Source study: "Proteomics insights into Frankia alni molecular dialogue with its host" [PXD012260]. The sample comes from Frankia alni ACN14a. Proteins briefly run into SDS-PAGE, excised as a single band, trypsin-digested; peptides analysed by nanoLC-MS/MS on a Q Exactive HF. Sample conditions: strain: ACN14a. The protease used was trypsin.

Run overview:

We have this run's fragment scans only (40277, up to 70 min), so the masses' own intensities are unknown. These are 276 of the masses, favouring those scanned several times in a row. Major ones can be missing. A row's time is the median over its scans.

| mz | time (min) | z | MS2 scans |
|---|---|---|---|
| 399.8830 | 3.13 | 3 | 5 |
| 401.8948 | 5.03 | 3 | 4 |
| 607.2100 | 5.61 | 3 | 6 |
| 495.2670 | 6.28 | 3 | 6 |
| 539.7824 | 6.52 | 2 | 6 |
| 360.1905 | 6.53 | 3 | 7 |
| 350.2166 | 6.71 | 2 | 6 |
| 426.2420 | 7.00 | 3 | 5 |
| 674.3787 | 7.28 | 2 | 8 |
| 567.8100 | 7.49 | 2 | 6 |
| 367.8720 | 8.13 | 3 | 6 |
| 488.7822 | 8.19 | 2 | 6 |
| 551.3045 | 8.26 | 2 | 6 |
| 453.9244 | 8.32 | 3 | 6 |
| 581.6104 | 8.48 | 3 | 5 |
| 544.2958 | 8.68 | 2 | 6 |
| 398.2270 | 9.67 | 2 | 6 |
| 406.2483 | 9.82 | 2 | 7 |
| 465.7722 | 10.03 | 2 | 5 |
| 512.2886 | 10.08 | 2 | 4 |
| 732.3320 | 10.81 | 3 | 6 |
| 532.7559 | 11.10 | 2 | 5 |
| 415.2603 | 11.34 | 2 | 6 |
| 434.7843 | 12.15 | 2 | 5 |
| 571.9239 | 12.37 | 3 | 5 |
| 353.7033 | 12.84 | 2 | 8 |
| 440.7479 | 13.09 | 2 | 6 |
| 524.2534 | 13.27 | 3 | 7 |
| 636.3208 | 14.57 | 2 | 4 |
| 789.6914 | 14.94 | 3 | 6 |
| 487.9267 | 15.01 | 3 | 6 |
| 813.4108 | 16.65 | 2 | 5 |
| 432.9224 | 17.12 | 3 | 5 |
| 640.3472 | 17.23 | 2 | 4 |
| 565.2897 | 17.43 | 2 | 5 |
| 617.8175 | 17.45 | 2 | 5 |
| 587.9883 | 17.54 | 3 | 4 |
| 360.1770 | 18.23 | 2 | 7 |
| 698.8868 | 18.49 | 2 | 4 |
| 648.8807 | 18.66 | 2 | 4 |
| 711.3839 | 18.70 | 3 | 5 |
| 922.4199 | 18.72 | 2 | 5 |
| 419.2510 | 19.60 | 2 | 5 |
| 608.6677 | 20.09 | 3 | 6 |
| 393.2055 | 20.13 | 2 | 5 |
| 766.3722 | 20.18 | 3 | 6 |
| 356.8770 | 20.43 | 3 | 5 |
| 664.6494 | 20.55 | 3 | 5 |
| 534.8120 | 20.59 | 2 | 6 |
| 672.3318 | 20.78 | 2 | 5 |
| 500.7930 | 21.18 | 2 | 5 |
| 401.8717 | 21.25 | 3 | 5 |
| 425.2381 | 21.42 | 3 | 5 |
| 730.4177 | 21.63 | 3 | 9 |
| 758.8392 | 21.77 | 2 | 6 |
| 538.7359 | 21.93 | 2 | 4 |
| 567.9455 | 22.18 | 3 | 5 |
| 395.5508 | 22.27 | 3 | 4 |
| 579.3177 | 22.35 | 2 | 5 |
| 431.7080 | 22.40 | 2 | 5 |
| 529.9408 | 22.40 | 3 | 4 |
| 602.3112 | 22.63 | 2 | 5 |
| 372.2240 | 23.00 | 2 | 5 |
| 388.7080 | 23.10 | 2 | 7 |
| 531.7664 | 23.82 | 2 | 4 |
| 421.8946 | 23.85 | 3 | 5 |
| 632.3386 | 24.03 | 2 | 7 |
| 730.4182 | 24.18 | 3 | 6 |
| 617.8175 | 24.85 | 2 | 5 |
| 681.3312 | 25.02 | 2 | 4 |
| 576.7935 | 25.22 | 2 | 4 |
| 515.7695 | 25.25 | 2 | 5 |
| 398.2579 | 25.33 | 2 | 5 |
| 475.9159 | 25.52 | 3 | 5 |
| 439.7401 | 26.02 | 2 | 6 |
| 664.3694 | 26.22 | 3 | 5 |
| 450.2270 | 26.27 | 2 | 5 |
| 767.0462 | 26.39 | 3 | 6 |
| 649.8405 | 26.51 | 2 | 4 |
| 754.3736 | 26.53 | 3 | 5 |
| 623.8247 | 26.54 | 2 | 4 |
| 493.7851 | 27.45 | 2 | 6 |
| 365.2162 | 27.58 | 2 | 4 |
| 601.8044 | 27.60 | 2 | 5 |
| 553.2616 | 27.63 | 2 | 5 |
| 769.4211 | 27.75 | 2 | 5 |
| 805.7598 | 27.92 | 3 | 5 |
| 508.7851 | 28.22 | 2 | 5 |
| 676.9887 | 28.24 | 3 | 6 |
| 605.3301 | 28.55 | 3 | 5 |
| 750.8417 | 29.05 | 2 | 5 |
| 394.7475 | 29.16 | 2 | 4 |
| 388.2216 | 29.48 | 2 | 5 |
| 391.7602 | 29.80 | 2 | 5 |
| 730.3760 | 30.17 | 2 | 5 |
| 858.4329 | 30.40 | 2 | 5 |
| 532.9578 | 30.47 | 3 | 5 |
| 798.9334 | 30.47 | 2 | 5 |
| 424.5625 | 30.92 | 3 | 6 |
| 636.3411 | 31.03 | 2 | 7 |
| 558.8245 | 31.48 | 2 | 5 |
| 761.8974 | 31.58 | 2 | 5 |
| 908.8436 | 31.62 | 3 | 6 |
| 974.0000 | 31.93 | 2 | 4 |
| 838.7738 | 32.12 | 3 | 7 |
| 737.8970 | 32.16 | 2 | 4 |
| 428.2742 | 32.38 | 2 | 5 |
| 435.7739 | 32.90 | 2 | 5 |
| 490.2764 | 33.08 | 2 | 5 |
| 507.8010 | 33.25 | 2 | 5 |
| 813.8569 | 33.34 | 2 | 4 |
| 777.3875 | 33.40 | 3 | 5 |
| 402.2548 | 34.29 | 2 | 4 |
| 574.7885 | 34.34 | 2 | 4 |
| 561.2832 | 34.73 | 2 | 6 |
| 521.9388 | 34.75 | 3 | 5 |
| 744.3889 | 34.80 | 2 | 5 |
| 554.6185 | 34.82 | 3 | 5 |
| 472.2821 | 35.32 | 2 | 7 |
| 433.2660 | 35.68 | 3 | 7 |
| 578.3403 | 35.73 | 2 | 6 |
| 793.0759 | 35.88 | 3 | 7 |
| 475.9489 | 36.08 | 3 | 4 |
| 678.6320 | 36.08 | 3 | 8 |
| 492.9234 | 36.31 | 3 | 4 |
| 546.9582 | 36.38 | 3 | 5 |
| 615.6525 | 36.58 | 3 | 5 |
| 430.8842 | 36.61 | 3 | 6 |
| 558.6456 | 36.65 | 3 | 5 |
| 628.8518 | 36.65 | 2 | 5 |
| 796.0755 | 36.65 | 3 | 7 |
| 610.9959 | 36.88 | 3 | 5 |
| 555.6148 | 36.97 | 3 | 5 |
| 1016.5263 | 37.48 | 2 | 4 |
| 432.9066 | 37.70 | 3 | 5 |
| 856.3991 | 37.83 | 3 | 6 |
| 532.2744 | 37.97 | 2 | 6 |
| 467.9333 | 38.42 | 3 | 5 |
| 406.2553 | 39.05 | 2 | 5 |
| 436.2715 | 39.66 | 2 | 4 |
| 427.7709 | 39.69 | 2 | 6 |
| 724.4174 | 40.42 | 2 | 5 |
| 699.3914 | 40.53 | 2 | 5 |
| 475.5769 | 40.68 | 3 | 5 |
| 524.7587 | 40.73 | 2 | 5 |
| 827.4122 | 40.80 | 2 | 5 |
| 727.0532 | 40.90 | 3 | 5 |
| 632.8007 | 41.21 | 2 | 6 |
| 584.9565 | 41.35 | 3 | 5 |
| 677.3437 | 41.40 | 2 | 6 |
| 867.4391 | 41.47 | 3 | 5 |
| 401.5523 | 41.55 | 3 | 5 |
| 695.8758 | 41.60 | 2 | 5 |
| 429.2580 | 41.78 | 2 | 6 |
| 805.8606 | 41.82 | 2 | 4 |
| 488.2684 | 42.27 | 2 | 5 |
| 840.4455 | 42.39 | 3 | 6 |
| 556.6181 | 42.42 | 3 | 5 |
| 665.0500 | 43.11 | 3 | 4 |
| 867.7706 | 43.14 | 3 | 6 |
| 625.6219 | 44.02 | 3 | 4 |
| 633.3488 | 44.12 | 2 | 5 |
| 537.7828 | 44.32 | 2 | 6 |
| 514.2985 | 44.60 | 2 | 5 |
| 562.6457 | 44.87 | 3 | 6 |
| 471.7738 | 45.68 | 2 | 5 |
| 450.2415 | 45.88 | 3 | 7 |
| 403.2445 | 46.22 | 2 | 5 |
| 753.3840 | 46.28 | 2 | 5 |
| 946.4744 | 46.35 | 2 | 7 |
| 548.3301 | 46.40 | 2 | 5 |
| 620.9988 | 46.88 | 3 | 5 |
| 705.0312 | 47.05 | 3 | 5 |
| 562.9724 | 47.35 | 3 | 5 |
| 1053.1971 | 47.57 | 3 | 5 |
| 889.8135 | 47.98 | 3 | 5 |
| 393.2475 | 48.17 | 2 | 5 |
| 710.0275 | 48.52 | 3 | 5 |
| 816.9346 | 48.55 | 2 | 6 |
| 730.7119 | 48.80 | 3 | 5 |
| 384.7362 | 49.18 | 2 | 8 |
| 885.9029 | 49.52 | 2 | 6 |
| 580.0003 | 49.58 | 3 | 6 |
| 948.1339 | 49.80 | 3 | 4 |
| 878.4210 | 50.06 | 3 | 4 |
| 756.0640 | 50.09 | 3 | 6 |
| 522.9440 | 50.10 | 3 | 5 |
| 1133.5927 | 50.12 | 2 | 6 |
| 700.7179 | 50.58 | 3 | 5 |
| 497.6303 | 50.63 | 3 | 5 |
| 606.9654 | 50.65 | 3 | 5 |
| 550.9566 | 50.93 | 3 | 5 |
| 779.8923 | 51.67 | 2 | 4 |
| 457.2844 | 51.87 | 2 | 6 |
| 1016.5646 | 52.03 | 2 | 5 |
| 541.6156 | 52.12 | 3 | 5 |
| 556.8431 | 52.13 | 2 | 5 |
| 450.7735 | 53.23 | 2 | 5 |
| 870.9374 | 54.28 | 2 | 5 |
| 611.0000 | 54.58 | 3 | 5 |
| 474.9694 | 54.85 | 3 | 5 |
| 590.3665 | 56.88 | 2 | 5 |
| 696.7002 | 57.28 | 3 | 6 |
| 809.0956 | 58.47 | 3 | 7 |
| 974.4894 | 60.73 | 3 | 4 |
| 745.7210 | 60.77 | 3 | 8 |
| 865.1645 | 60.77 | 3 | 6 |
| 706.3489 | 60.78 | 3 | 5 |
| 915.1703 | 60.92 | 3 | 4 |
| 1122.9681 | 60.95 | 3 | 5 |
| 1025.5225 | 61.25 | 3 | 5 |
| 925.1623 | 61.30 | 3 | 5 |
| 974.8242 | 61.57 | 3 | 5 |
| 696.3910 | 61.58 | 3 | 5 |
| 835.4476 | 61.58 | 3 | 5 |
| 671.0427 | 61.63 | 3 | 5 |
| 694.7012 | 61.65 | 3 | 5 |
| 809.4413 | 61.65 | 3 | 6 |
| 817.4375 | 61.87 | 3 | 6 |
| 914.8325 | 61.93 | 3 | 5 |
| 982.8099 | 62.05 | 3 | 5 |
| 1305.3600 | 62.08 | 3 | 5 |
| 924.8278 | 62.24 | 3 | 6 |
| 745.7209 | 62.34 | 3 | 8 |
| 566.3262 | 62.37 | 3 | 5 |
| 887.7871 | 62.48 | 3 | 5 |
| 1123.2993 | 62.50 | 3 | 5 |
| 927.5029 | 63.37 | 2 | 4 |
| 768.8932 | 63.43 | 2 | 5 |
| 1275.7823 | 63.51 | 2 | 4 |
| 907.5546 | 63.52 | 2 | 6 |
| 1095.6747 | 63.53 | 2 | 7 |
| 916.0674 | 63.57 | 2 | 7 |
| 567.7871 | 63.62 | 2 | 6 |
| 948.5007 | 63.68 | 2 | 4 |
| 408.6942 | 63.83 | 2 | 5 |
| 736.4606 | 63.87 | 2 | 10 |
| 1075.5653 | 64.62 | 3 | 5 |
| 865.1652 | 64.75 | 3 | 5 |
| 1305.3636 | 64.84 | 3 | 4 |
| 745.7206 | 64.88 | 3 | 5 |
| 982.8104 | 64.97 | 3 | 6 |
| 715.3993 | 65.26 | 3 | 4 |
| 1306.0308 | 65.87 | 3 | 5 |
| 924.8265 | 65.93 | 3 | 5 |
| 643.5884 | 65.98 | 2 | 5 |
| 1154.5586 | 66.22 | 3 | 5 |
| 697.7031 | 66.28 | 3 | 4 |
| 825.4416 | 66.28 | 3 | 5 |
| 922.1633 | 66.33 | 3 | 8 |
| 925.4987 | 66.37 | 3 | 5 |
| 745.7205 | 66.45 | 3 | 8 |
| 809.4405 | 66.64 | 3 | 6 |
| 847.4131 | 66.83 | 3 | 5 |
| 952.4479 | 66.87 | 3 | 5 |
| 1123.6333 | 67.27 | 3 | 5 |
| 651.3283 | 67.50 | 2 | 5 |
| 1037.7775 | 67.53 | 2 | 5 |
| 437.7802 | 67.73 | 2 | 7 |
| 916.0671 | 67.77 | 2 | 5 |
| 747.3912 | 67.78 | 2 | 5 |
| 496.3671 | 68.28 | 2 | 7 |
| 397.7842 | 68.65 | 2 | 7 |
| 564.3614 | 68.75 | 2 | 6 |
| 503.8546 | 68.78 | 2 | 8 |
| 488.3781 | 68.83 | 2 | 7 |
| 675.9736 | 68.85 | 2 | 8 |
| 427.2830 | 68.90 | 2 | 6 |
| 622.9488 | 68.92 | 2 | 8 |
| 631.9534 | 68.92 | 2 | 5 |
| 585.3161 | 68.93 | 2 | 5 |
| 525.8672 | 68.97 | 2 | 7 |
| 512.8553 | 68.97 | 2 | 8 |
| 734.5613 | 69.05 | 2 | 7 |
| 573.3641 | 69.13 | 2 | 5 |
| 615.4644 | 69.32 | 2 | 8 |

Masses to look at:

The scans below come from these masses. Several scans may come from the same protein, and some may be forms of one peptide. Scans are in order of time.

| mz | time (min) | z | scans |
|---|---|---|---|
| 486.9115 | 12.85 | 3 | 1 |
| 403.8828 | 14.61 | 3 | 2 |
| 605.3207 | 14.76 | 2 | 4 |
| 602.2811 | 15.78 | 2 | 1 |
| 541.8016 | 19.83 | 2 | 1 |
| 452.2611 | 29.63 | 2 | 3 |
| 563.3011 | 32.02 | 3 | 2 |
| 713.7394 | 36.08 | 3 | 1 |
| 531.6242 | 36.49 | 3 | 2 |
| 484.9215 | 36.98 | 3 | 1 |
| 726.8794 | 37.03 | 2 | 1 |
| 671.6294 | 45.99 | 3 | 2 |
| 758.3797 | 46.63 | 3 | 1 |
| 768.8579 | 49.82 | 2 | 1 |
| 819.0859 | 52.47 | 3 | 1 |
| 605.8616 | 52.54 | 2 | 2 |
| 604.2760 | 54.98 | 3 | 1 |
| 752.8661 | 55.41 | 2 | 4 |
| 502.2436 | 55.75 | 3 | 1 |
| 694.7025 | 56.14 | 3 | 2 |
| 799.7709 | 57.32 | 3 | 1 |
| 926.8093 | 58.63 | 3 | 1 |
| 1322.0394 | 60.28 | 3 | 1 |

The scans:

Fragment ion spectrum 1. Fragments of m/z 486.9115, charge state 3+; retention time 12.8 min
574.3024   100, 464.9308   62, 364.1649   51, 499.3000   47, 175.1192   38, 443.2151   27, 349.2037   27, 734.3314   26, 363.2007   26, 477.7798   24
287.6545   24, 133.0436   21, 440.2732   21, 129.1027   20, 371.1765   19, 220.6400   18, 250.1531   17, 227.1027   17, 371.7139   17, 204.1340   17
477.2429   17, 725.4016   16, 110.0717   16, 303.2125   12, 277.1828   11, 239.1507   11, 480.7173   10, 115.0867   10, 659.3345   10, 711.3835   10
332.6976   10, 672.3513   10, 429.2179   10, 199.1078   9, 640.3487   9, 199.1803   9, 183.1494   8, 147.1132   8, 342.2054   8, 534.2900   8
Fragment assignments:
| m/z | ion |
|---|---|
| 574.3024 | y5 |
| 364.1649 | y3 |
| 499.3000 | b4 |
| 443.2151 | b7^2 |
| 734.3314 | y6 |
| 363.2007 | b6^2 |
| 287.6545 | y5^2 |
| 133.0436 | imm C(cam) |
| 129.1027 | y1-H2O |
| 371.1765 | int C[+57.0215]PL |
| 250.1531 | b4^2 |
| 227.1027 | int PE |
| 204.1340 | y2 |
| 239.1507 | b2-NH3 |
| 480.7173 | y8^2 |
| 199.1078 | int PE-CO |
| 147.1132 | y1 |
Peptide matches:
1. VRKDPEC[+57.0215]PLC[+57.0215]GK, almost certain, 99%

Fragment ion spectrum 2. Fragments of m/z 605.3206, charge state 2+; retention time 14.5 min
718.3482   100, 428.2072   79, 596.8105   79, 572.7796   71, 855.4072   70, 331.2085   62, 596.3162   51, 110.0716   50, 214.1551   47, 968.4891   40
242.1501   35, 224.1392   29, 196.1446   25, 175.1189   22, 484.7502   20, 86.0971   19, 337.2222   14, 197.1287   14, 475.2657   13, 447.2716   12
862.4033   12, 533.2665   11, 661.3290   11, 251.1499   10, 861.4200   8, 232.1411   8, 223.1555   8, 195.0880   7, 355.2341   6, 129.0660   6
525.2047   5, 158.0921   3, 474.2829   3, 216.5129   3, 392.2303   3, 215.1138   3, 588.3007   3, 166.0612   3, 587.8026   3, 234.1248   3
Fragment assignments:
| m/z | ion |
|---|---|
| 718.3482 | y7 |
| 428.2072 | y8^2 |
| 596.8105 | parent-NH3^2 |
| 855.4072 | y8 |
| 331.2085 | y3 |
| 596.3162 | parent-H2O^2 |
| 110.0716 | imm H |
| 214.1551 | a2 |
| 968.4891 | y9 |
| 242.1501 | b2 |
| 224.1392 | b2-H2O |
| 175.1189 | y1 |
| 484.7502 | y9^2 |
| 86.0971 | imm L/I |
| 337.2222 | b3-H2O |
| 475.2657 | b4-NH3 |
| 862.4033 | b8-NH3 |
| 533.2665 | y5 |
| 661.3290 | y6 |
| 251.1499 | int IH |
| 861.4200 | b8-H2O |
| 232.1411 | y2 |
| 223.1555 | int IH-CO |
| 195.0880 | int HG |
| 355.2341 | b3 |
| 158.0921 | y1-NH3 |
| 474.2829 | b4-H2O |
| 215.1138 | y2-NH3 |
Peptide matches:
1. QIIHGQSDVGR, almost certain, 99%

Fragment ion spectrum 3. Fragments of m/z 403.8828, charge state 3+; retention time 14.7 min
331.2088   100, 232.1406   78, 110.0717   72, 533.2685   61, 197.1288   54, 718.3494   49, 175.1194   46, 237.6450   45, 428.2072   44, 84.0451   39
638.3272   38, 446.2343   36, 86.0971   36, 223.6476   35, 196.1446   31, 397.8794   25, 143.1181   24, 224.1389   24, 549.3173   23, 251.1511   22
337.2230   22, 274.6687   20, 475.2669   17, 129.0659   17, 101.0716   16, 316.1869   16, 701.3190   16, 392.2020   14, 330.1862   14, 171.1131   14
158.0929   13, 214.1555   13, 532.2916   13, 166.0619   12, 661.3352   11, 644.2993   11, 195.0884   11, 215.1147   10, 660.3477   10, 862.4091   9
Same neutral mass as scan 2, at another charge and at about the same time. Recurring here: that scan's y1, y2, y3, y5, y7 and y8^2.
Fragment assignments:
| m/z | ion |
|---|---|
| 331.2088 | y3 |
| 232.1406 | y2 |
| 110.0717 | imm H |
| 533.2685 | y5 |
| 718.3494 | y7 |
| 175.1194 | y1 |
| 237.6450 | b4-H2O^2 |
| 428.2072 | y8^2 |
| 84.0451 | imm Q-NH3 |
| 446.2343 | y4 |
| 86.0971 | imm L/I |
| 397.8794 | parent-H2O^3 |
| 224.1389 | b2-H2O |
| 549.3173 | b5 |
| 251.1511 | int IH |
| 337.2230 | b3-H2O |
| 475.2669 | b4-NH3 |
| 101.0716 | a1 |
| 701.3190 | y7-NH3 |
| 330.1862 | b6-H2O^2 |
| 158.0929 | y1-NH3 |
| 214.1555 | a2 |
| 532.2916 | b5-NH3 |
| 644.2993 | y6-NH3 |
| 195.0884 | int HG |
| 215.1147 | y2-NH3 |
| 660.3477 | b6-NH3 |
| 862.4091 | b8-NH3 |
Peptide matches:
1. QIIHGQSDVGR, almost certain, 99%

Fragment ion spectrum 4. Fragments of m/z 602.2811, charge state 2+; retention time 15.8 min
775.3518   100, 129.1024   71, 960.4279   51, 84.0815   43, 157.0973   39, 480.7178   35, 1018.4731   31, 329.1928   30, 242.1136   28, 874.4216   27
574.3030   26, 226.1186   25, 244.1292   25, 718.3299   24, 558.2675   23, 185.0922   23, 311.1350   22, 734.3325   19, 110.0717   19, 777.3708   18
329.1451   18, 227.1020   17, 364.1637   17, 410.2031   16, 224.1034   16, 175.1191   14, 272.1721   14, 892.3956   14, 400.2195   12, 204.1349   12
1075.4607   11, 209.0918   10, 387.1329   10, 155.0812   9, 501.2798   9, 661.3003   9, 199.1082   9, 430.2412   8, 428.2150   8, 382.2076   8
Relative to scan 1, the neutral mass is about 255.17 Da lighter. The peaks in common include that scan's y2, y3, y5, y6 and y8^2. Moved by the same mass: that scan's b4 to 244.1292 (b2 here).
Fragment assignments:
| m/z | ion |
|---|---|
| 129.1024 | y1-H2O |
| 960.4279 | y8 |
| 84.0815 | imm K-NH3 |
| 480.7178 | y8^2 |
| 574.3030 | y5 |
| 226.1186 | b2-H2O |
| 244.1292 | b2 |
| 734.3325 | y6 |
| 227.1020 | b2-NH3 |
| 364.1637 | y3 |
| 204.1349 | y2 |
| 1075.4607 | y9 |
| 387.1329 | int PEC[+57.0215] |
Peptide matches:
1. KDPEC[+57.0215]PLC[+57.0215]GK, highly likely, 95%
Probable second peptide in the scan: SPGSVGGC[+57.0215]ATPGR (2+), giving y1 175.1191, b2 185.0922, b3 242.1136, b4 329.1451, y3 329.1928, b5 428.2150, y4 430.2412, y5 501.2798, y7 718.3299, y8 775.3518, y9 874.4216, y11 1018.4731

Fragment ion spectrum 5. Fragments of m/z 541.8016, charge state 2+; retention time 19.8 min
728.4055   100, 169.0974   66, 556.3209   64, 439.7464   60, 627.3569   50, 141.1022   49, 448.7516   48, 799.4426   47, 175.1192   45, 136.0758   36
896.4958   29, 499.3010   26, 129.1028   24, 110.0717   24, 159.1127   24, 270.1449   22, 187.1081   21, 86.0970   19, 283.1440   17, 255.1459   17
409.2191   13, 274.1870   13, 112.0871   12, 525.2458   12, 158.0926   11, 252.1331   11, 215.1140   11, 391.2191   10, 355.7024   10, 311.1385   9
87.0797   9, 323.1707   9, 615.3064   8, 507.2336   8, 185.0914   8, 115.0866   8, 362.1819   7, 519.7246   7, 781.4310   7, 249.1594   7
Fragment assignments:
| m/z | ion |
|---|---|
| 728.4055 | y7 |
| 169.0974 | b2-H2O |
| 556.3209 | y5 |
| 439.7464 | y9-H2O^2 |
| 627.3569 | y6 |
| 448.7516 | y9^2 |
| 799.4426 | y8 |
| 175.1192 | y1 |
| 896.4958 | y9 |
| 499.3010 | y4 |
| 159.1127 | a2 |
| 270.1449 | int PAT |
| 187.1081 | b2 |
| 274.1870 | y2 |
| 112.0871 | imm R-NH3 |
| 158.0926 | y1-NH3 |
| 252.1331 | int PAT-H2O |
| 391.2191 | y8-H2O^2 |
| 355.7024 | y7-H2O^2 |
| 185.0914 | int SP |
| 781.4310 | y8-H2O |
Peptide matches:
1. VSPATAGPQVR, almost certain, 99%

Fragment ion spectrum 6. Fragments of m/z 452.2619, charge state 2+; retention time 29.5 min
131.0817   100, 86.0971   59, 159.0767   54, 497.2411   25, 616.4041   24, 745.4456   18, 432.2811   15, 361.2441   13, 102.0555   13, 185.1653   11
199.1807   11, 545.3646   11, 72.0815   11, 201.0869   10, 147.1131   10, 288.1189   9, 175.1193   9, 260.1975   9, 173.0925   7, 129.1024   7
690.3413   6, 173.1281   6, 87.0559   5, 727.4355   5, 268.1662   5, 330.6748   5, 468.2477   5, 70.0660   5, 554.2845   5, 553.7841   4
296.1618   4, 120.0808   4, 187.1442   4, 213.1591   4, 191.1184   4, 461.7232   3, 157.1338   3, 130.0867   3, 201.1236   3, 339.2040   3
Fragment assignments:
| m/z | ion |
|---|---|
| 131.0817 | a2 |
| 86.0971 | imm L/I |
| 159.0767 | b2 |
| 616.4041 | y6 |
| 745.4456 | y7 |
| 432.2811 | y4 |
| 361.2441 | y3 |
| 102.0555 | imm E |
| 545.3646 | y5 |
| 201.0869 | int AE |
| 147.1131 | y1 |
| 288.1189 | b3 |
| 260.1975 | y2 |
| 173.0925 | int AT |
| 129.1024 | y1-H2O |
| 727.4355 | y7-H2O |
| 130.0867 | y1-NH3 |
Peptide matches:
1. SAEALATLK, almost certain, 99%

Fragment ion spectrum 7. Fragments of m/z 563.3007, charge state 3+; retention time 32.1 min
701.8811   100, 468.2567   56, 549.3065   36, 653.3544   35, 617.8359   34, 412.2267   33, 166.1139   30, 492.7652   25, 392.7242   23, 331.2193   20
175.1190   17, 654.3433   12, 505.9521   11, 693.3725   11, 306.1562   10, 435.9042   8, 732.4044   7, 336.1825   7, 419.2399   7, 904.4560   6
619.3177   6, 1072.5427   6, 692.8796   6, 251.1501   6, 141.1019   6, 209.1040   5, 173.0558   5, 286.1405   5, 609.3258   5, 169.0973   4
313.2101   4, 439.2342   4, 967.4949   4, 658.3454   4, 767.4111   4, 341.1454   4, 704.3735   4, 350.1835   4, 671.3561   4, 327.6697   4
Fragment assignments:
| m/z | ion |
|---|---|
| 701.8811 | y12^2 |
| 468.2567 | y12^3 |
| 549.3065 | y9^2 |
| 653.3544 | y11^2 |
| 617.8359 | y10^2 |
| 166.1139 | y2^2 |
| 492.7652 | y8^2 |
| 392.7242 | y6^2 |
| 331.2193 | y2 |
| 175.1190 | y1 |
| 505.9521 | y13^3 |
| 693.3725 | y12-NH3^2 |
| 306.1562 | int PAH |
| 336.1825 | y5^2 |
| 419.2399 | int LPAH |
| 904.4560 | b9 |
| 619.3177 | int PAHLAE |
| 692.8796 | y12-H2O^2 |
| 251.1501 | int HL |
| 141.1019 | int PA-CO |
| 209.1040 | int AH |
| 173.0558 | b2 |
| 286.1405 | b3 |
| 609.3258 | y10-NH3^2 |
| 169.0973 | int PA |
| 313.2101 | y2-H2O |
| 967.4949 | y8-NH3 |
| 767.4111 | y6-NH3 |
| 341.1454 | int PQD |
| 704.3735 | b7 |
| 671.3561 | y5 |
| 327.6697 | y5-NH3^2 |
Peptide matches:
1. GDLPAHLAELPQDRR, almost certain, 99%

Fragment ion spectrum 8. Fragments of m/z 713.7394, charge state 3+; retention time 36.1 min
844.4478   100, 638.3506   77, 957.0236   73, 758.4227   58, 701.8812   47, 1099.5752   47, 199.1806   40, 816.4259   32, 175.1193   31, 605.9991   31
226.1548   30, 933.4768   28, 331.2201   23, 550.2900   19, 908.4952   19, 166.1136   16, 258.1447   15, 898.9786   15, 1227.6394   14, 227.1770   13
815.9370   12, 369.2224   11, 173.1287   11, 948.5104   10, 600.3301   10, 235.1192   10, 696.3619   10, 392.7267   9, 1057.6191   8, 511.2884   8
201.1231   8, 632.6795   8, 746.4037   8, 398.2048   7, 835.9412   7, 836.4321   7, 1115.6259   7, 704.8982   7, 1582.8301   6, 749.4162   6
Compared with scan 7, the neutral mass is about 451.32 Da heavier. Recurring here: scan 7's y1, y2, y2^2, y6^2 and y12^2.
Fragment assignments:
| m/z | ion |
|---|---|
| 844.4478 | y15^2 |
| 638.3506 | y17^3 |
| 957.0236 | y17^2 |
| 758.4227 | y13^2 |
| 701.8812 | y12^2 |
| 199.1806 | a2 |
| 175.1193 | y1 |
| 605.9991 | y16^3 |
| 226.1548 | int PK |
| 331.2201 | y2 |
| 908.4952 | y16^2 |
| 166.1136 | y2^2 |
| 227.1770 | b2 |
| 815.9370 | y14^2 |
| 948.5104 | y17-NH3^2 |
| 392.7267 | y6^2 |
| 511.2884 | int PKGDL |
| 398.2048 | int PKGD |
| 835.9412 | y15-NH3^2 |
| 749.4162 | y13-H2O^2 |
Peptide matches:
1. LIPKGDLPAHLAELPQDRR, almost certain, 99%

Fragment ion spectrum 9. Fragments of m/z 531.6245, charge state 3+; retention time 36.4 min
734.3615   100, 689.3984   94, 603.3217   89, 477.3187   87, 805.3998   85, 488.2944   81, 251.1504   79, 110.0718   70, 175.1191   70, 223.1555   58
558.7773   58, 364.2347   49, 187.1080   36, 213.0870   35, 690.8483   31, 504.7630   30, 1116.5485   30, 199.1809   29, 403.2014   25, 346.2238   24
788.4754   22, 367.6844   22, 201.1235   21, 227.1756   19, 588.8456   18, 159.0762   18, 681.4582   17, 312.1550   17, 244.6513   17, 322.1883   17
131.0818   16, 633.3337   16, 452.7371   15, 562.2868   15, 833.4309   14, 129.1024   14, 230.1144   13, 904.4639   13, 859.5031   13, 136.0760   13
Fragment assignments:
| m/z | ion |
|---|---|
| 734.3615 | y6 |
| 689.3984 | b6 |
| 603.3217 | y5 |
| 477.3187 | b4 |
| 805.3998 | y7 |
| 488.2944 | y4 |
| 251.1504 | b2 |
| 110.0718 | imm H |
| 175.1191 | y1 |
| 223.1555 | a2 |
| 558.7773 | y10^2 |
| 364.2347 | b3 |
| 213.0870 | int PD |
| 1116.5485 | y10 |
| 199.1809 | int LI-CO |
| 403.2014 | y7^2 |
| 346.2238 | b3-H2O |
| 367.6844 | y6^2 |
| 227.1756 | int LI |
| 312.1550 | int PDV |
| 244.6513 | y4^2 |
| 452.7371 | y8^2 |
| 904.4639 | y8 |
| 859.5031 | b8 |
Peptide matches:
1. HLIIPDVAMDGQKR, almost certain, 99%

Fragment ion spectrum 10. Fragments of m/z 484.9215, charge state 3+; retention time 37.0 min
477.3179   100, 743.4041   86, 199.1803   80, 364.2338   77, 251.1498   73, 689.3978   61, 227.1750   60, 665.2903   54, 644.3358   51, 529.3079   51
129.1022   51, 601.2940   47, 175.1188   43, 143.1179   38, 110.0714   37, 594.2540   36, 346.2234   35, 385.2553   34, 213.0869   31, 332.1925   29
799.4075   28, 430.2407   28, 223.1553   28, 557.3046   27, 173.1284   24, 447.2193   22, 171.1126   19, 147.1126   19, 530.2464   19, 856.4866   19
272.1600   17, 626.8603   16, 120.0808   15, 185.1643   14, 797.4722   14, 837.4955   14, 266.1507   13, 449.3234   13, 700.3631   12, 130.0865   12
Compared with scan 9, the neutral mass is about 140.11 Da lighter. Recurring here: that scan's b2, b3, b4 and b6. Shifted by that mass: that scan's y6 to 594.2540 (y5 here), y7 to 665.2903 (y6 here).
Fragment assignments:
| m/z | ion |
|---|---|
| 477.3179 | b4 |
| 364.2338 | b3 |
| 251.1498 | b2 |
| 689.3978 | b6 |
| 665.2903 | y6 |
| 129.1022 | y1-H2O |
| 601.2940 | y6-CH4SO |
| 143.1179 | int VA-CO |
| 110.0714 | imm H |
| 594.2540 | y5 |
| 346.2234 | b3-H2O |
| 213.0869 | int PD |
| 332.1925 | y3 |
| 223.1553 | a2 |
| 447.2193 | y4 |
| 171.1126 | int VA |
| 147.1126 | y1 |
| 449.3234 | a4 |
| 700.3631 | y7-CH4SO |
| 130.0865 | y1-NH3 |
Peptide matches:
1. HLIIPDVAM[+15.9949]DGQK, almost certain, 99%
Probable second peptide in the scan: ILVDVGPTR (2+), giving y1 175.1188, b2 227.1750, y4 430.2407, y5 529.3079, y6 644.3358, y7 743.4041, y8 856.4866

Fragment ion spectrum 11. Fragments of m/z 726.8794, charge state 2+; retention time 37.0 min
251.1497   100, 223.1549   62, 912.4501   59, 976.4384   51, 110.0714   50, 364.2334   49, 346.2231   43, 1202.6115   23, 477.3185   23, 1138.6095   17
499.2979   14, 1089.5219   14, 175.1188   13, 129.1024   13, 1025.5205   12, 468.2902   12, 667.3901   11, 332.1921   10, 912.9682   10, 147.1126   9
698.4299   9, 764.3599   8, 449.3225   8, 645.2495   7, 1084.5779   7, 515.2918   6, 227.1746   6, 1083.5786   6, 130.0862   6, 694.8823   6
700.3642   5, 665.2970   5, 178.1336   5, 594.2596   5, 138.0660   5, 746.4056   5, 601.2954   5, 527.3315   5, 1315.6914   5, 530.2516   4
The same neutral mass as scan 10, in a different charge state and at about the same time. Shared peaks include that scan's b2, b3, b4, y1, y3, y5 and y6.
Fragment assignments:
| m/z | ion |
|---|---|
| 251.1497 | b2 |
| 223.1549 | a2 |
| 976.4384 | y9 |
| 110.0714 | imm H |
| 364.2334 | b3 |
| 346.2231 | b3-H2O |
| 1202.6115 | y11 |
| 477.3185 | b4 |
| 1138.6095 | y11-CH4SO |
| 1089.5219 | y10 |
| 129.1024 | y1-H2O |
| 1025.5205 | y10-CH4SO |
| 332.1921 | y3 |
| 147.1126 | y1 |
| 764.3599 | y7 |
| 449.3225 | a4 |
| 645.2495 | int PDVAM[+15.9949]D |
| 227.1746 | int LI |
| 130.0862 | y1-NH3 |
| 694.8823 | parent-CH4SO^2 |
| 700.3642 | y7-CH4SO |
| 665.2970 | y6 |
| 594.2596 | y5 |
| 601.2954 | y6-CH4SO |
| 1315.6914 | y12 |
Peptide matches:
1. HLIIPDVAM[+15.9949]DGQK, almost certain, 99%

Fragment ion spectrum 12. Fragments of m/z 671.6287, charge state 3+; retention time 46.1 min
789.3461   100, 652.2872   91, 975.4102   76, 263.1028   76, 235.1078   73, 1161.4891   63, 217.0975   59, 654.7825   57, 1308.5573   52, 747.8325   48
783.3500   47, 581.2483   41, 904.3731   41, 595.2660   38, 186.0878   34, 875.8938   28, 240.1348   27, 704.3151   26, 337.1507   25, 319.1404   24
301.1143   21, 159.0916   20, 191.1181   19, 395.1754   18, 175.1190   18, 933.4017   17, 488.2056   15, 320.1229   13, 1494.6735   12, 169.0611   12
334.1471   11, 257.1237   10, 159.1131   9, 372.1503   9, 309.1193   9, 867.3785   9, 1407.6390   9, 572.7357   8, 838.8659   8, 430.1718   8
Fragment assignments:
| m/z | ion |
|---|---|
| 789.3461 | y6 |
| 652.2872 | y5 |
| 975.4102 | y8 |
| 263.1028 | b2 |
| 235.1078 | a2 |
| 1161.4891 | y9 |
| 654.7825 | y10^2 |
| 1308.5573 | y10 |
| 747.8325 | y12^2 |
| 783.3500 | y13^2 |
| 581.2483 | y9^2 |
| 904.3731 | y7 |
| 595.2660 | y4 |
| 186.0878 | int GQ |
| 875.8938 | y15^2 |
| 704.3151 | y11^2 |
| 301.1143 | int DGQ |
| 159.0916 | imm W |
| 395.1754 | y6^2 |
| 175.1190 | y1 |
| 933.4017 | y16^2 |
| 488.2056 | y8^2 |
| 320.1229 | b3 |
| 257.1237 | int GQA |
| 372.1503 | int DGQA |
| 867.3785 | y15-NH3^2 |
| 572.7357 | y9-NH3^2 |
| 838.8659 | y14-NH3^2 |
| 430.1718 | b4-H2O |
Peptide matches:
1. FDGQASVFWADHGPC[+57.0215]YR, almost certain, 99%

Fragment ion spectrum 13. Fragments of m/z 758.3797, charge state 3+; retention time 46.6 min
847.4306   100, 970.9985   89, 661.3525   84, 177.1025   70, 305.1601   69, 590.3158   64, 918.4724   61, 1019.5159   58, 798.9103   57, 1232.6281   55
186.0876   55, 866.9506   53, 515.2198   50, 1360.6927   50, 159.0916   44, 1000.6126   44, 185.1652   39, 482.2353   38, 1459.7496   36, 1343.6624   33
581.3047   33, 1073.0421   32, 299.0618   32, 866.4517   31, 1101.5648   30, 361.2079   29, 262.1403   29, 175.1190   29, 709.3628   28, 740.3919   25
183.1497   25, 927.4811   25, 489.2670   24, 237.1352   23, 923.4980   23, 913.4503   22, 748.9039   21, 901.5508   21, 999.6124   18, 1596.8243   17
Fragment assignments:
| m/z | ion |
|---|---|
| 847.4306 | y7 |
| 970.9985 | y19^2 |
| 661.3525 | y6 |
| 590.3158 | y5 |
| 918.4724 | y8 |
| 1019.5159 | y9 |
| 798.9103 | y15^2 |
| 1232.6281 | y12 |
| 186.0876 | b3 |
| 1360.6927 | y13 |
| 159.0916 | imm W |
| 1459.7496 | y14 |
| 1343.6624 | y13-NH3 |
| 1073.0421 | y21^2 |
| 1101.5648 | y10-NH3 |
| 361.2079 | y3 |
| 262.1403 | y2 |
| 927.4811 | y18^2 |
| 489.2670 | y4 |
| 237.1352 | int VH |
| 913.4503 | b10 |
| 1596.8243 | y15 |
Peptide matches:
1. GAGFSSAVHVQGGVTAWATQVDK, almost certain, 99%

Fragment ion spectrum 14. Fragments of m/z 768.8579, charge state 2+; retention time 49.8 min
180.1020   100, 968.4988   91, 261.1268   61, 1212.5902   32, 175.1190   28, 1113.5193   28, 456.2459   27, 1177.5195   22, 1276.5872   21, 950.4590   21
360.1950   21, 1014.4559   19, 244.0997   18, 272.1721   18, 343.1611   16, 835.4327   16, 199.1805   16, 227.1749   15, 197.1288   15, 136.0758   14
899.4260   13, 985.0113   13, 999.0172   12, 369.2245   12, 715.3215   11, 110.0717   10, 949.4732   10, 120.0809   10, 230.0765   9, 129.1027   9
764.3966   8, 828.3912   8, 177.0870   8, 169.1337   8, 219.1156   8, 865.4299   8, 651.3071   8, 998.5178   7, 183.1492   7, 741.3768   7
Fragment assignments:
| m/z | ion |
|---|---|
| 261.1268 | b2 |
| 1212.5902 | y10-CH4SO |
| 175.1190 | y1 |
| 1113.5193 | y9-CH4SO |
| 1177.5195 | y9 |
| 1276.5872 | y10 |
| 950.4590 | y8-CH4SO |
| 360.1950 | b3 |
| 1014.4559 | y8 |
| 835.4327 | y7-CH4SO |
| 197.1288 | b2-CH4SO |
| 136.0758 | imm Y |
| 899.4260 | y7 |
| 764.3966 | y6-CH4SO |
| 828.3912 | y6 |
| 651.3071 | y5-CH4SO |
Peptide matches:
1. LM[+15.9949]VYDALEM[+15.9949]TYR, almost certain, 99%

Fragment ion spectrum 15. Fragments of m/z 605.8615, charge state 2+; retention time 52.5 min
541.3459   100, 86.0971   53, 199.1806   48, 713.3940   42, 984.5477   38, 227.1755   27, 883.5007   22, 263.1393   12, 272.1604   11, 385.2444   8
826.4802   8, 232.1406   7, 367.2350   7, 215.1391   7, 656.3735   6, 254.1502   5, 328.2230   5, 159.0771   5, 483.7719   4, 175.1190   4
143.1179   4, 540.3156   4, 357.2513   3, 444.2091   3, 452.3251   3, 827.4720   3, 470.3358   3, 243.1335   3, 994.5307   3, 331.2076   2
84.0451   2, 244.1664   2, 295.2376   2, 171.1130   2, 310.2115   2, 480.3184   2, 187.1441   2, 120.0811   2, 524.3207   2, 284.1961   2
Fragment assignments:
| m/z | ion |
|---|---|
| 541.3459 | y5 |
| 86.0971 | imm L/I |
| 199.1806 | a2 |
| 713.3940 | y7 |
| 984.5477 | y10 |
| 227.1755 | b2 |
| 883.5007 | y9 |
| 272.1604 | int LTG |
| 385.2444 | b4 |
| 826.4802 | y8 |
| 232.1406 | y2 |
| 367.2350 | b4-H2O |
| 215.1391 | int LT |
| 656.3735 | y6 |
| 254.1502 | int LTG-H2O |
| 328.2230 | b3 |
| 159.0771 | int TG |
| 483.7719 | y10-H2O^2 |
| 175.1190 | y1 |
| 143.1179 | int GI-CO |
| 540.3156 | y11-H2O^2 |
| 357.2513 | a4 |
| 331.2076 | y3 |
| 171.1130 | int GI |
| 310.2115 | b3-H2O |
| 480.3184 | b5-H2O |
| 187.1441 | int LT-CO |
| 524.3207 | y5-NH3 |
Peptide matches:
1. LLTGIGDPLVGR, almost certain, 99%

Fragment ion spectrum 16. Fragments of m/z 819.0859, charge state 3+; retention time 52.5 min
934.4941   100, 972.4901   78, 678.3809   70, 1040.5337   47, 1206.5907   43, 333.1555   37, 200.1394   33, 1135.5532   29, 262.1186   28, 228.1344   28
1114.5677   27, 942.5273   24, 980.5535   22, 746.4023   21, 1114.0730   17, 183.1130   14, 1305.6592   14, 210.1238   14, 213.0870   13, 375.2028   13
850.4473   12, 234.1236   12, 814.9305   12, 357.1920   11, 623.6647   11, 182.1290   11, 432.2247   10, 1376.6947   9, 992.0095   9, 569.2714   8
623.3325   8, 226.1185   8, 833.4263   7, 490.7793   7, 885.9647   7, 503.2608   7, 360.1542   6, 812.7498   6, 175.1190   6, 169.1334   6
Fragment assignments: -
Peptide matches: unidentified

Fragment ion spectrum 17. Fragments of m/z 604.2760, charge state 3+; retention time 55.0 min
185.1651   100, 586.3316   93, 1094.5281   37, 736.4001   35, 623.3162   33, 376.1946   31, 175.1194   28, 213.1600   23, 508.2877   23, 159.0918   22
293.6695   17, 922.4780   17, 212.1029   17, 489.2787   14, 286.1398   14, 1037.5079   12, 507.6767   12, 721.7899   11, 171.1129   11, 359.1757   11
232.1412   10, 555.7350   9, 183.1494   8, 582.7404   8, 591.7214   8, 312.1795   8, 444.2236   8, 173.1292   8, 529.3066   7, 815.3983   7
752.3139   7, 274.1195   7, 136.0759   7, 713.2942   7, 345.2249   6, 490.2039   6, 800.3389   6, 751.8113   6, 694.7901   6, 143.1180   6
Fragment assignments: -
Peptide matches: no reliable match

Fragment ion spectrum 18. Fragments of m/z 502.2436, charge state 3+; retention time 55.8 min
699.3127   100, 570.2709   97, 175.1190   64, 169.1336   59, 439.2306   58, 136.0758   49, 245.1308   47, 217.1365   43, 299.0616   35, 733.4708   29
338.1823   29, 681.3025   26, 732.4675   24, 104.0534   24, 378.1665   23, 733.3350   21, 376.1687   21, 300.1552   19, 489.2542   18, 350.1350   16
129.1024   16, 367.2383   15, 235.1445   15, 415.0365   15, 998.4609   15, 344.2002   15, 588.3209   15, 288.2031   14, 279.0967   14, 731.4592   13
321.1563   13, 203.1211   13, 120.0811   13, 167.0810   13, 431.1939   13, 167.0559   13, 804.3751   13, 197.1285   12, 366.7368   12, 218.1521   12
Fragment assignments:
| m/z | ion |
|---|---|
| 699.3127 | y5 |
| 570.2709 | y4 |
| 175.1190 | y1 |
| 439.2306 | y3 |
| 136.0758 | imm Y |
| 245.1308 | b2 |
| 217.1365 | a2 |
| 338.1823 | y2 |
| 681.3025 | y5-H2O |
| 104.0534 | imm M |
| 378.1665 | int VYD |
| 300.1552 | int DAL |
| 489.2542 | b4-H2O |
| 350.1350 | int YDA |
| 998.4609 | y8 |
| 344.2002 | b3 |
| 279.0967 | int YD |
| 321.1563 | y2-NH3 |
Peptide matches:
1. LMVYDALEMTYR, almost certain, 99%

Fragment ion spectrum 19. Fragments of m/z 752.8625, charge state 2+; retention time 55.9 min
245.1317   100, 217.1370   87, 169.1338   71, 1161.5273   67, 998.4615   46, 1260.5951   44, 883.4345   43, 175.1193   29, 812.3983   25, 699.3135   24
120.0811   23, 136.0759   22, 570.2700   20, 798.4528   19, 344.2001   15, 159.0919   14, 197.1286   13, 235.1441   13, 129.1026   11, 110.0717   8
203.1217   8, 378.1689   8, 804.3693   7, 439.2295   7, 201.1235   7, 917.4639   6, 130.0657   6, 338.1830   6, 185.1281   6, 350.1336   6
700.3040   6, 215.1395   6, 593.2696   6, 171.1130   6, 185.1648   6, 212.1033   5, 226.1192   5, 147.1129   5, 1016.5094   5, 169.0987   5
The same neutral mass as scan 18, at another charge and at about the same time. The peaks in common include that scan's b2, b3, y1, y2, y3, y4, y5 and y8.
Fragment assignments:
| m/z | ion |
|---|---|
| 245.1317 | b2 |
| 217.1370 | a2 |
| 1161.5273 | y9 |
| 998.4615 | y8 |
| 1260.5951 | y10 |
| 883.4345 | y7 |
| 175.1193 | y1 |
| 812.3983 | y6 |
| 699.3135 | y5 |
| 136.0759 | imm Y |
| 570.2700 | y4 |
| 344.2001 | b3 |
| 378.1689 | int VYD |
| 439.2295 | y3 |
| 338.1830 | y2 |
| 185.1281 | int AL |
| 350.1336 | int YDA |
Peptide matches:
1. LMVYDALEMTYR, almost certain, 99%

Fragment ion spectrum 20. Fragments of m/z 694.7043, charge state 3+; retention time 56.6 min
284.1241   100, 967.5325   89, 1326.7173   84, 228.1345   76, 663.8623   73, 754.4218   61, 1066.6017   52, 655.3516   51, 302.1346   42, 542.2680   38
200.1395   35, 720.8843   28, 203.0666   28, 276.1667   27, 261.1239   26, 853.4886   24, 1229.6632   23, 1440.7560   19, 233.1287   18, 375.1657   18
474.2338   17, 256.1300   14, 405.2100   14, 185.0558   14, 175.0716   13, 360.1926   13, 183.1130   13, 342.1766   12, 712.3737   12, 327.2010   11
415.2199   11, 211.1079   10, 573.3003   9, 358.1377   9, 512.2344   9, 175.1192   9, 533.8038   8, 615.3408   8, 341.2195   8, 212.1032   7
Fragment assignments:
| m/z | ion |
|---|---|
| 284.1241 | b3-H2O |
| 967.5325 | y8 |
| 1326.7173 | y11 |
| 228.1345 | int LN |
| 663.8623 | y11^2 |
| 754.4218 | y6 |
| 1066.6017 | y9 |
| 655.3516 | y5 |
| 302.1346 | b3 |
| 542.2680 | y4 |
| 200.1395 | int LN-CO |
| 720.8843 | y12^2 |
| 203.0666 | b2 |
| 276.1667 | y2 |
| 261.1239 | int PY |
| 853.4886 | y7 |
| 1229.6632 | y10 |
| 1440.7560 | y12 |
| 233.1287 | int PY-CO |
| 375.1657 | int NPY |
| 474.2338 | int NPYV |
| 405.2100 | y3 |
| 185.0558 | b2-H2O |
| 175.0716 | a2 |
| 360.1926 | int PYV |
| 342.1766 | int NIN |
| 712.3737 | y12-NH3^2 |
| 327.2010 | int VLN |
| 415.2199 | b4 |
| 573.3003 | int PYVNV |
| 512.2344 | b5-NH3 |
| 175.1192 | y1 |
| 533.8038 | y9^2 |
| 615.3408 | y10^2 |
| 341.2195 | int LNI |
| 212.1032 | int NP |
Peptide matches:
1. DSVLNINPYVNVVLHETR, almost certain, 99%

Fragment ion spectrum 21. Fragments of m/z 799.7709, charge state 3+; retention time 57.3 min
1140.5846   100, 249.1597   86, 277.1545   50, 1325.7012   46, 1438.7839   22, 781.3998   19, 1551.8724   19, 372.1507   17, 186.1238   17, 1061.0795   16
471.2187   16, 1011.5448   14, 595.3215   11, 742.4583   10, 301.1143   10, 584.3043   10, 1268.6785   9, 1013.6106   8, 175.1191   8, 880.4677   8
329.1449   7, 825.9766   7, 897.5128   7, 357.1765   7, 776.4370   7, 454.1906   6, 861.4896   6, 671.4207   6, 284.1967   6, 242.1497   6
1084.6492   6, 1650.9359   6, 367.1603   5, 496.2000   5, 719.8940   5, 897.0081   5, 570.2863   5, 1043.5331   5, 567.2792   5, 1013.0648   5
Fragment assignments:
| m/z | ion |
|---|---|
| 1140.5846 | y9 |
| 249.1597 | a2 |
| 277.1545 | b2 |
| 1325.7012 | y11 |
| 1438.7839 | y12 |
| 781.3998 | y6 |
| 1551.8724 | y13 |
| 372.1507 | int NDAA |
| 186.1238 | int GK |
| 1061.0795 | y19^2 |
| 1011.5448 | y18^2 |
| 595.3215 | y5 |
| 301.1143 | int NDA |
| 1268.6785 | y10 |
| 175.1191 | y1 |
| 880.4677 | y7 |
| 329.1449 | int VND |
| 825.9766 | y14^2 |
| 897.5128 | y16^2 M+1 |
| 357.1765 | int DAAV |
| 776.4370 | y13^2 |
| 861.4896 | y15^2 |
| 284.1967 | int AVL |
| 242.1497 | int AAV |
| 1650.9359 | y14 |
| 719.8940 | y12^2 |
| 897.0081 | y16^2 |
| 1043.5331 | y8 |
Peptide matches:
1. YLVNDAAVLLGKPYVWGSIYR, almost certain, 99%

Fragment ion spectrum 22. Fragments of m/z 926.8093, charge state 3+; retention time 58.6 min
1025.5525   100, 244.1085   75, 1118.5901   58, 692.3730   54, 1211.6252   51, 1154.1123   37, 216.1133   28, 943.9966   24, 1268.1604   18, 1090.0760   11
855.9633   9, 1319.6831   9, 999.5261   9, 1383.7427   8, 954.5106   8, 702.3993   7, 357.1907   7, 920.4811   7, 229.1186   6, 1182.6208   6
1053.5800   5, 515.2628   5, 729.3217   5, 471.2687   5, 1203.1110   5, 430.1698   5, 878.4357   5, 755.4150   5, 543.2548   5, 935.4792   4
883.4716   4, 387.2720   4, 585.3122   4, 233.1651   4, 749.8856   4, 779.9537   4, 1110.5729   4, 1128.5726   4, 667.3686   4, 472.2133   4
Fragment assignments:
| m/z | ion |
|---|---|
| 1025.5525 | y17^2 |
| 244.1085 | b2 |
| 1118.5901 | y19^2 |
| 692.3730 | y11^2 |
| 1211.6252 | y21^2 |
| 1154.1123 | y20^2 |
| 216.1133 | a2 |
| 1268.1604 | y22^2 |
| 1090.0760 | y18^2 |
| 855.9633 | y14^2 |
| 999.5261 | y8 |
| 1383.7427 | y11 |
| 702.3993 | y5 |
| 357.1907 | b3 |
| 920.4811 | y15^2 |
| 229.1186 | int LD |
| 515.2628 | a5 |
| 729.3217 | b7 |
| 1203.1110 | y21-NH3^2 |
| 543.2548 | b5 |
| 387.2720 | y3 |
| 749.8856 | y12^2 |
| 1110.5729 | y9-H2O |
| 1128.5726 | y9 |
| 667.3686 | int PIELVD |
| 472.2133 | b4 |
Peptide matches:
1. GWLDAGEPIELVDVREPAEWEIVR, almost certain, 99%

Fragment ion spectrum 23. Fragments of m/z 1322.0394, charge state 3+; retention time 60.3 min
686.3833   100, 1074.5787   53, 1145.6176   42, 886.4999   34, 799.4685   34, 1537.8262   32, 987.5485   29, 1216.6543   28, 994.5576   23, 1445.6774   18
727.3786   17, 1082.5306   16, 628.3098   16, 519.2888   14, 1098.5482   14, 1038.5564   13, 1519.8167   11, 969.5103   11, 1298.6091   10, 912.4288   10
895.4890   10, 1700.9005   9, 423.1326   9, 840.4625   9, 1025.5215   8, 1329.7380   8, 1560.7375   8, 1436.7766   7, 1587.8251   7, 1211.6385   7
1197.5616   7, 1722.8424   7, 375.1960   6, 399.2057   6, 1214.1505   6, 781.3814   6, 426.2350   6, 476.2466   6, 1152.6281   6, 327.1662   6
Fragment assignments:
| m/z | ion |
|---|---|
| 686.3833 | y6 |
| 1074.5787 | y10 |
| 1145.6176 | y11 |
| 886.4999 | y8 |
| 799.4685 | y7 |
| 1537.8262 | b17 |
| 987.5485 | y9 |
| 1216.6543 | y12 |
| 994.5576 | b11 |
| 1519.8167 | b17-H2O |
| 895.4890 | b10 |
| 1700.9005 | y16 |
| 1329.7380 | y13 |
| 1436.7766 | b16 |
| 1587.8251 | y15 |
| 375.1960 | y3 |
| 399.2057 | int PPGF |
| 1214.1505 | y24^2 |
| 426.2350 | int INTP |
| 476.2466 | y4 |
| 1152.6281 | b13 |
Peptide matches:
1. VGELPLGGTAVGTGINTPPGFSAAVIEELAASTSLPLTEAR, highly likely, 90%

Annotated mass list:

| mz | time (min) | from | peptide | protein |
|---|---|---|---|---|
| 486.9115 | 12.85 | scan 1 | VRKDPEC[+57.0215]PLC[+57.0215]GK | moeB |
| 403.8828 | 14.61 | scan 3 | QIIHGQSDVGR | moeB |
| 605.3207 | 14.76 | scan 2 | QIIHGQSDVGR | moeB |
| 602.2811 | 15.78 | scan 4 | KDPEC[+57.0215]PLC[+57.0215]GK | moeB |
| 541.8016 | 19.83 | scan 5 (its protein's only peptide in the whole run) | VSPATAGPQVR | Glycoside hydrolase family 5 C-terminal domain-containing protein (Q0RFL6) (rests on one peptide) |
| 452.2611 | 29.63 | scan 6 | SAEALATLK | moeB |
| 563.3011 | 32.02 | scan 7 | GDLPAHLAELPQDRR | moeB |
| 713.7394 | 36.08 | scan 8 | LIPKGDLPAHLAELPQDRR | moeB |
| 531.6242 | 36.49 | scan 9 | HLIIPDVAMDGQKR | moeB |
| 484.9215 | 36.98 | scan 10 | HLIIPDVAM[+15.9949]DGQK | moeB |
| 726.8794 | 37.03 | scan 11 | HLIIPDVAM[+15.9949]DGQK | moeB |
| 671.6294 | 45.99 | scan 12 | FDGQASVFWADHGPC[+57.0215]YR | moeB |
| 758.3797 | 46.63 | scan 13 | GAGFSSAVHVQGGVTAWATQVDK | moeB |
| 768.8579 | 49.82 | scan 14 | LM[+15.9949]VYDALEM[+15.9949]TYR | moeB |
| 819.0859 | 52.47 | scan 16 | not assigned | - |
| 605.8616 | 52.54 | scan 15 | LLTGIGDPLVGR | moeB |
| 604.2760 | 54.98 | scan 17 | not assigned | - |
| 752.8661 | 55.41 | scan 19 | LMVYDALEMTYR | moeB |
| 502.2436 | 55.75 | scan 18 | LMVYDALEMTYR | moeB |
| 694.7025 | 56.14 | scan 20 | DSVLNINPYVNVVLHETR | moeB |
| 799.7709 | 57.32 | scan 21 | YLVNDAAVLLGKPYVWGSIYR | moeB |
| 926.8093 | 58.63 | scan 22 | GWLDAGEPIELVDVREPAEWEIVR | moeB |
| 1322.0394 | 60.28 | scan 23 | VGELPLGGTAVGTGINTPPGFSAAVIEELAASTSLPLTEAR | - |

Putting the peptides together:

- Scans 1, 2, 3, 4, 6, 7, 8, 9, 10, 11, 12, 13, 14, 15, 18, 19, 20, 21 and 22: 15 peptides of Probable adenylyltransferase/sulfurtransferase MoeZ (moeB, Q0RD00). These scans cover residues 24-37, 83-93, 101-118, 145-182, 221-244, 248-259, 296-319, 325-343 and 354-385 of its 390 residues.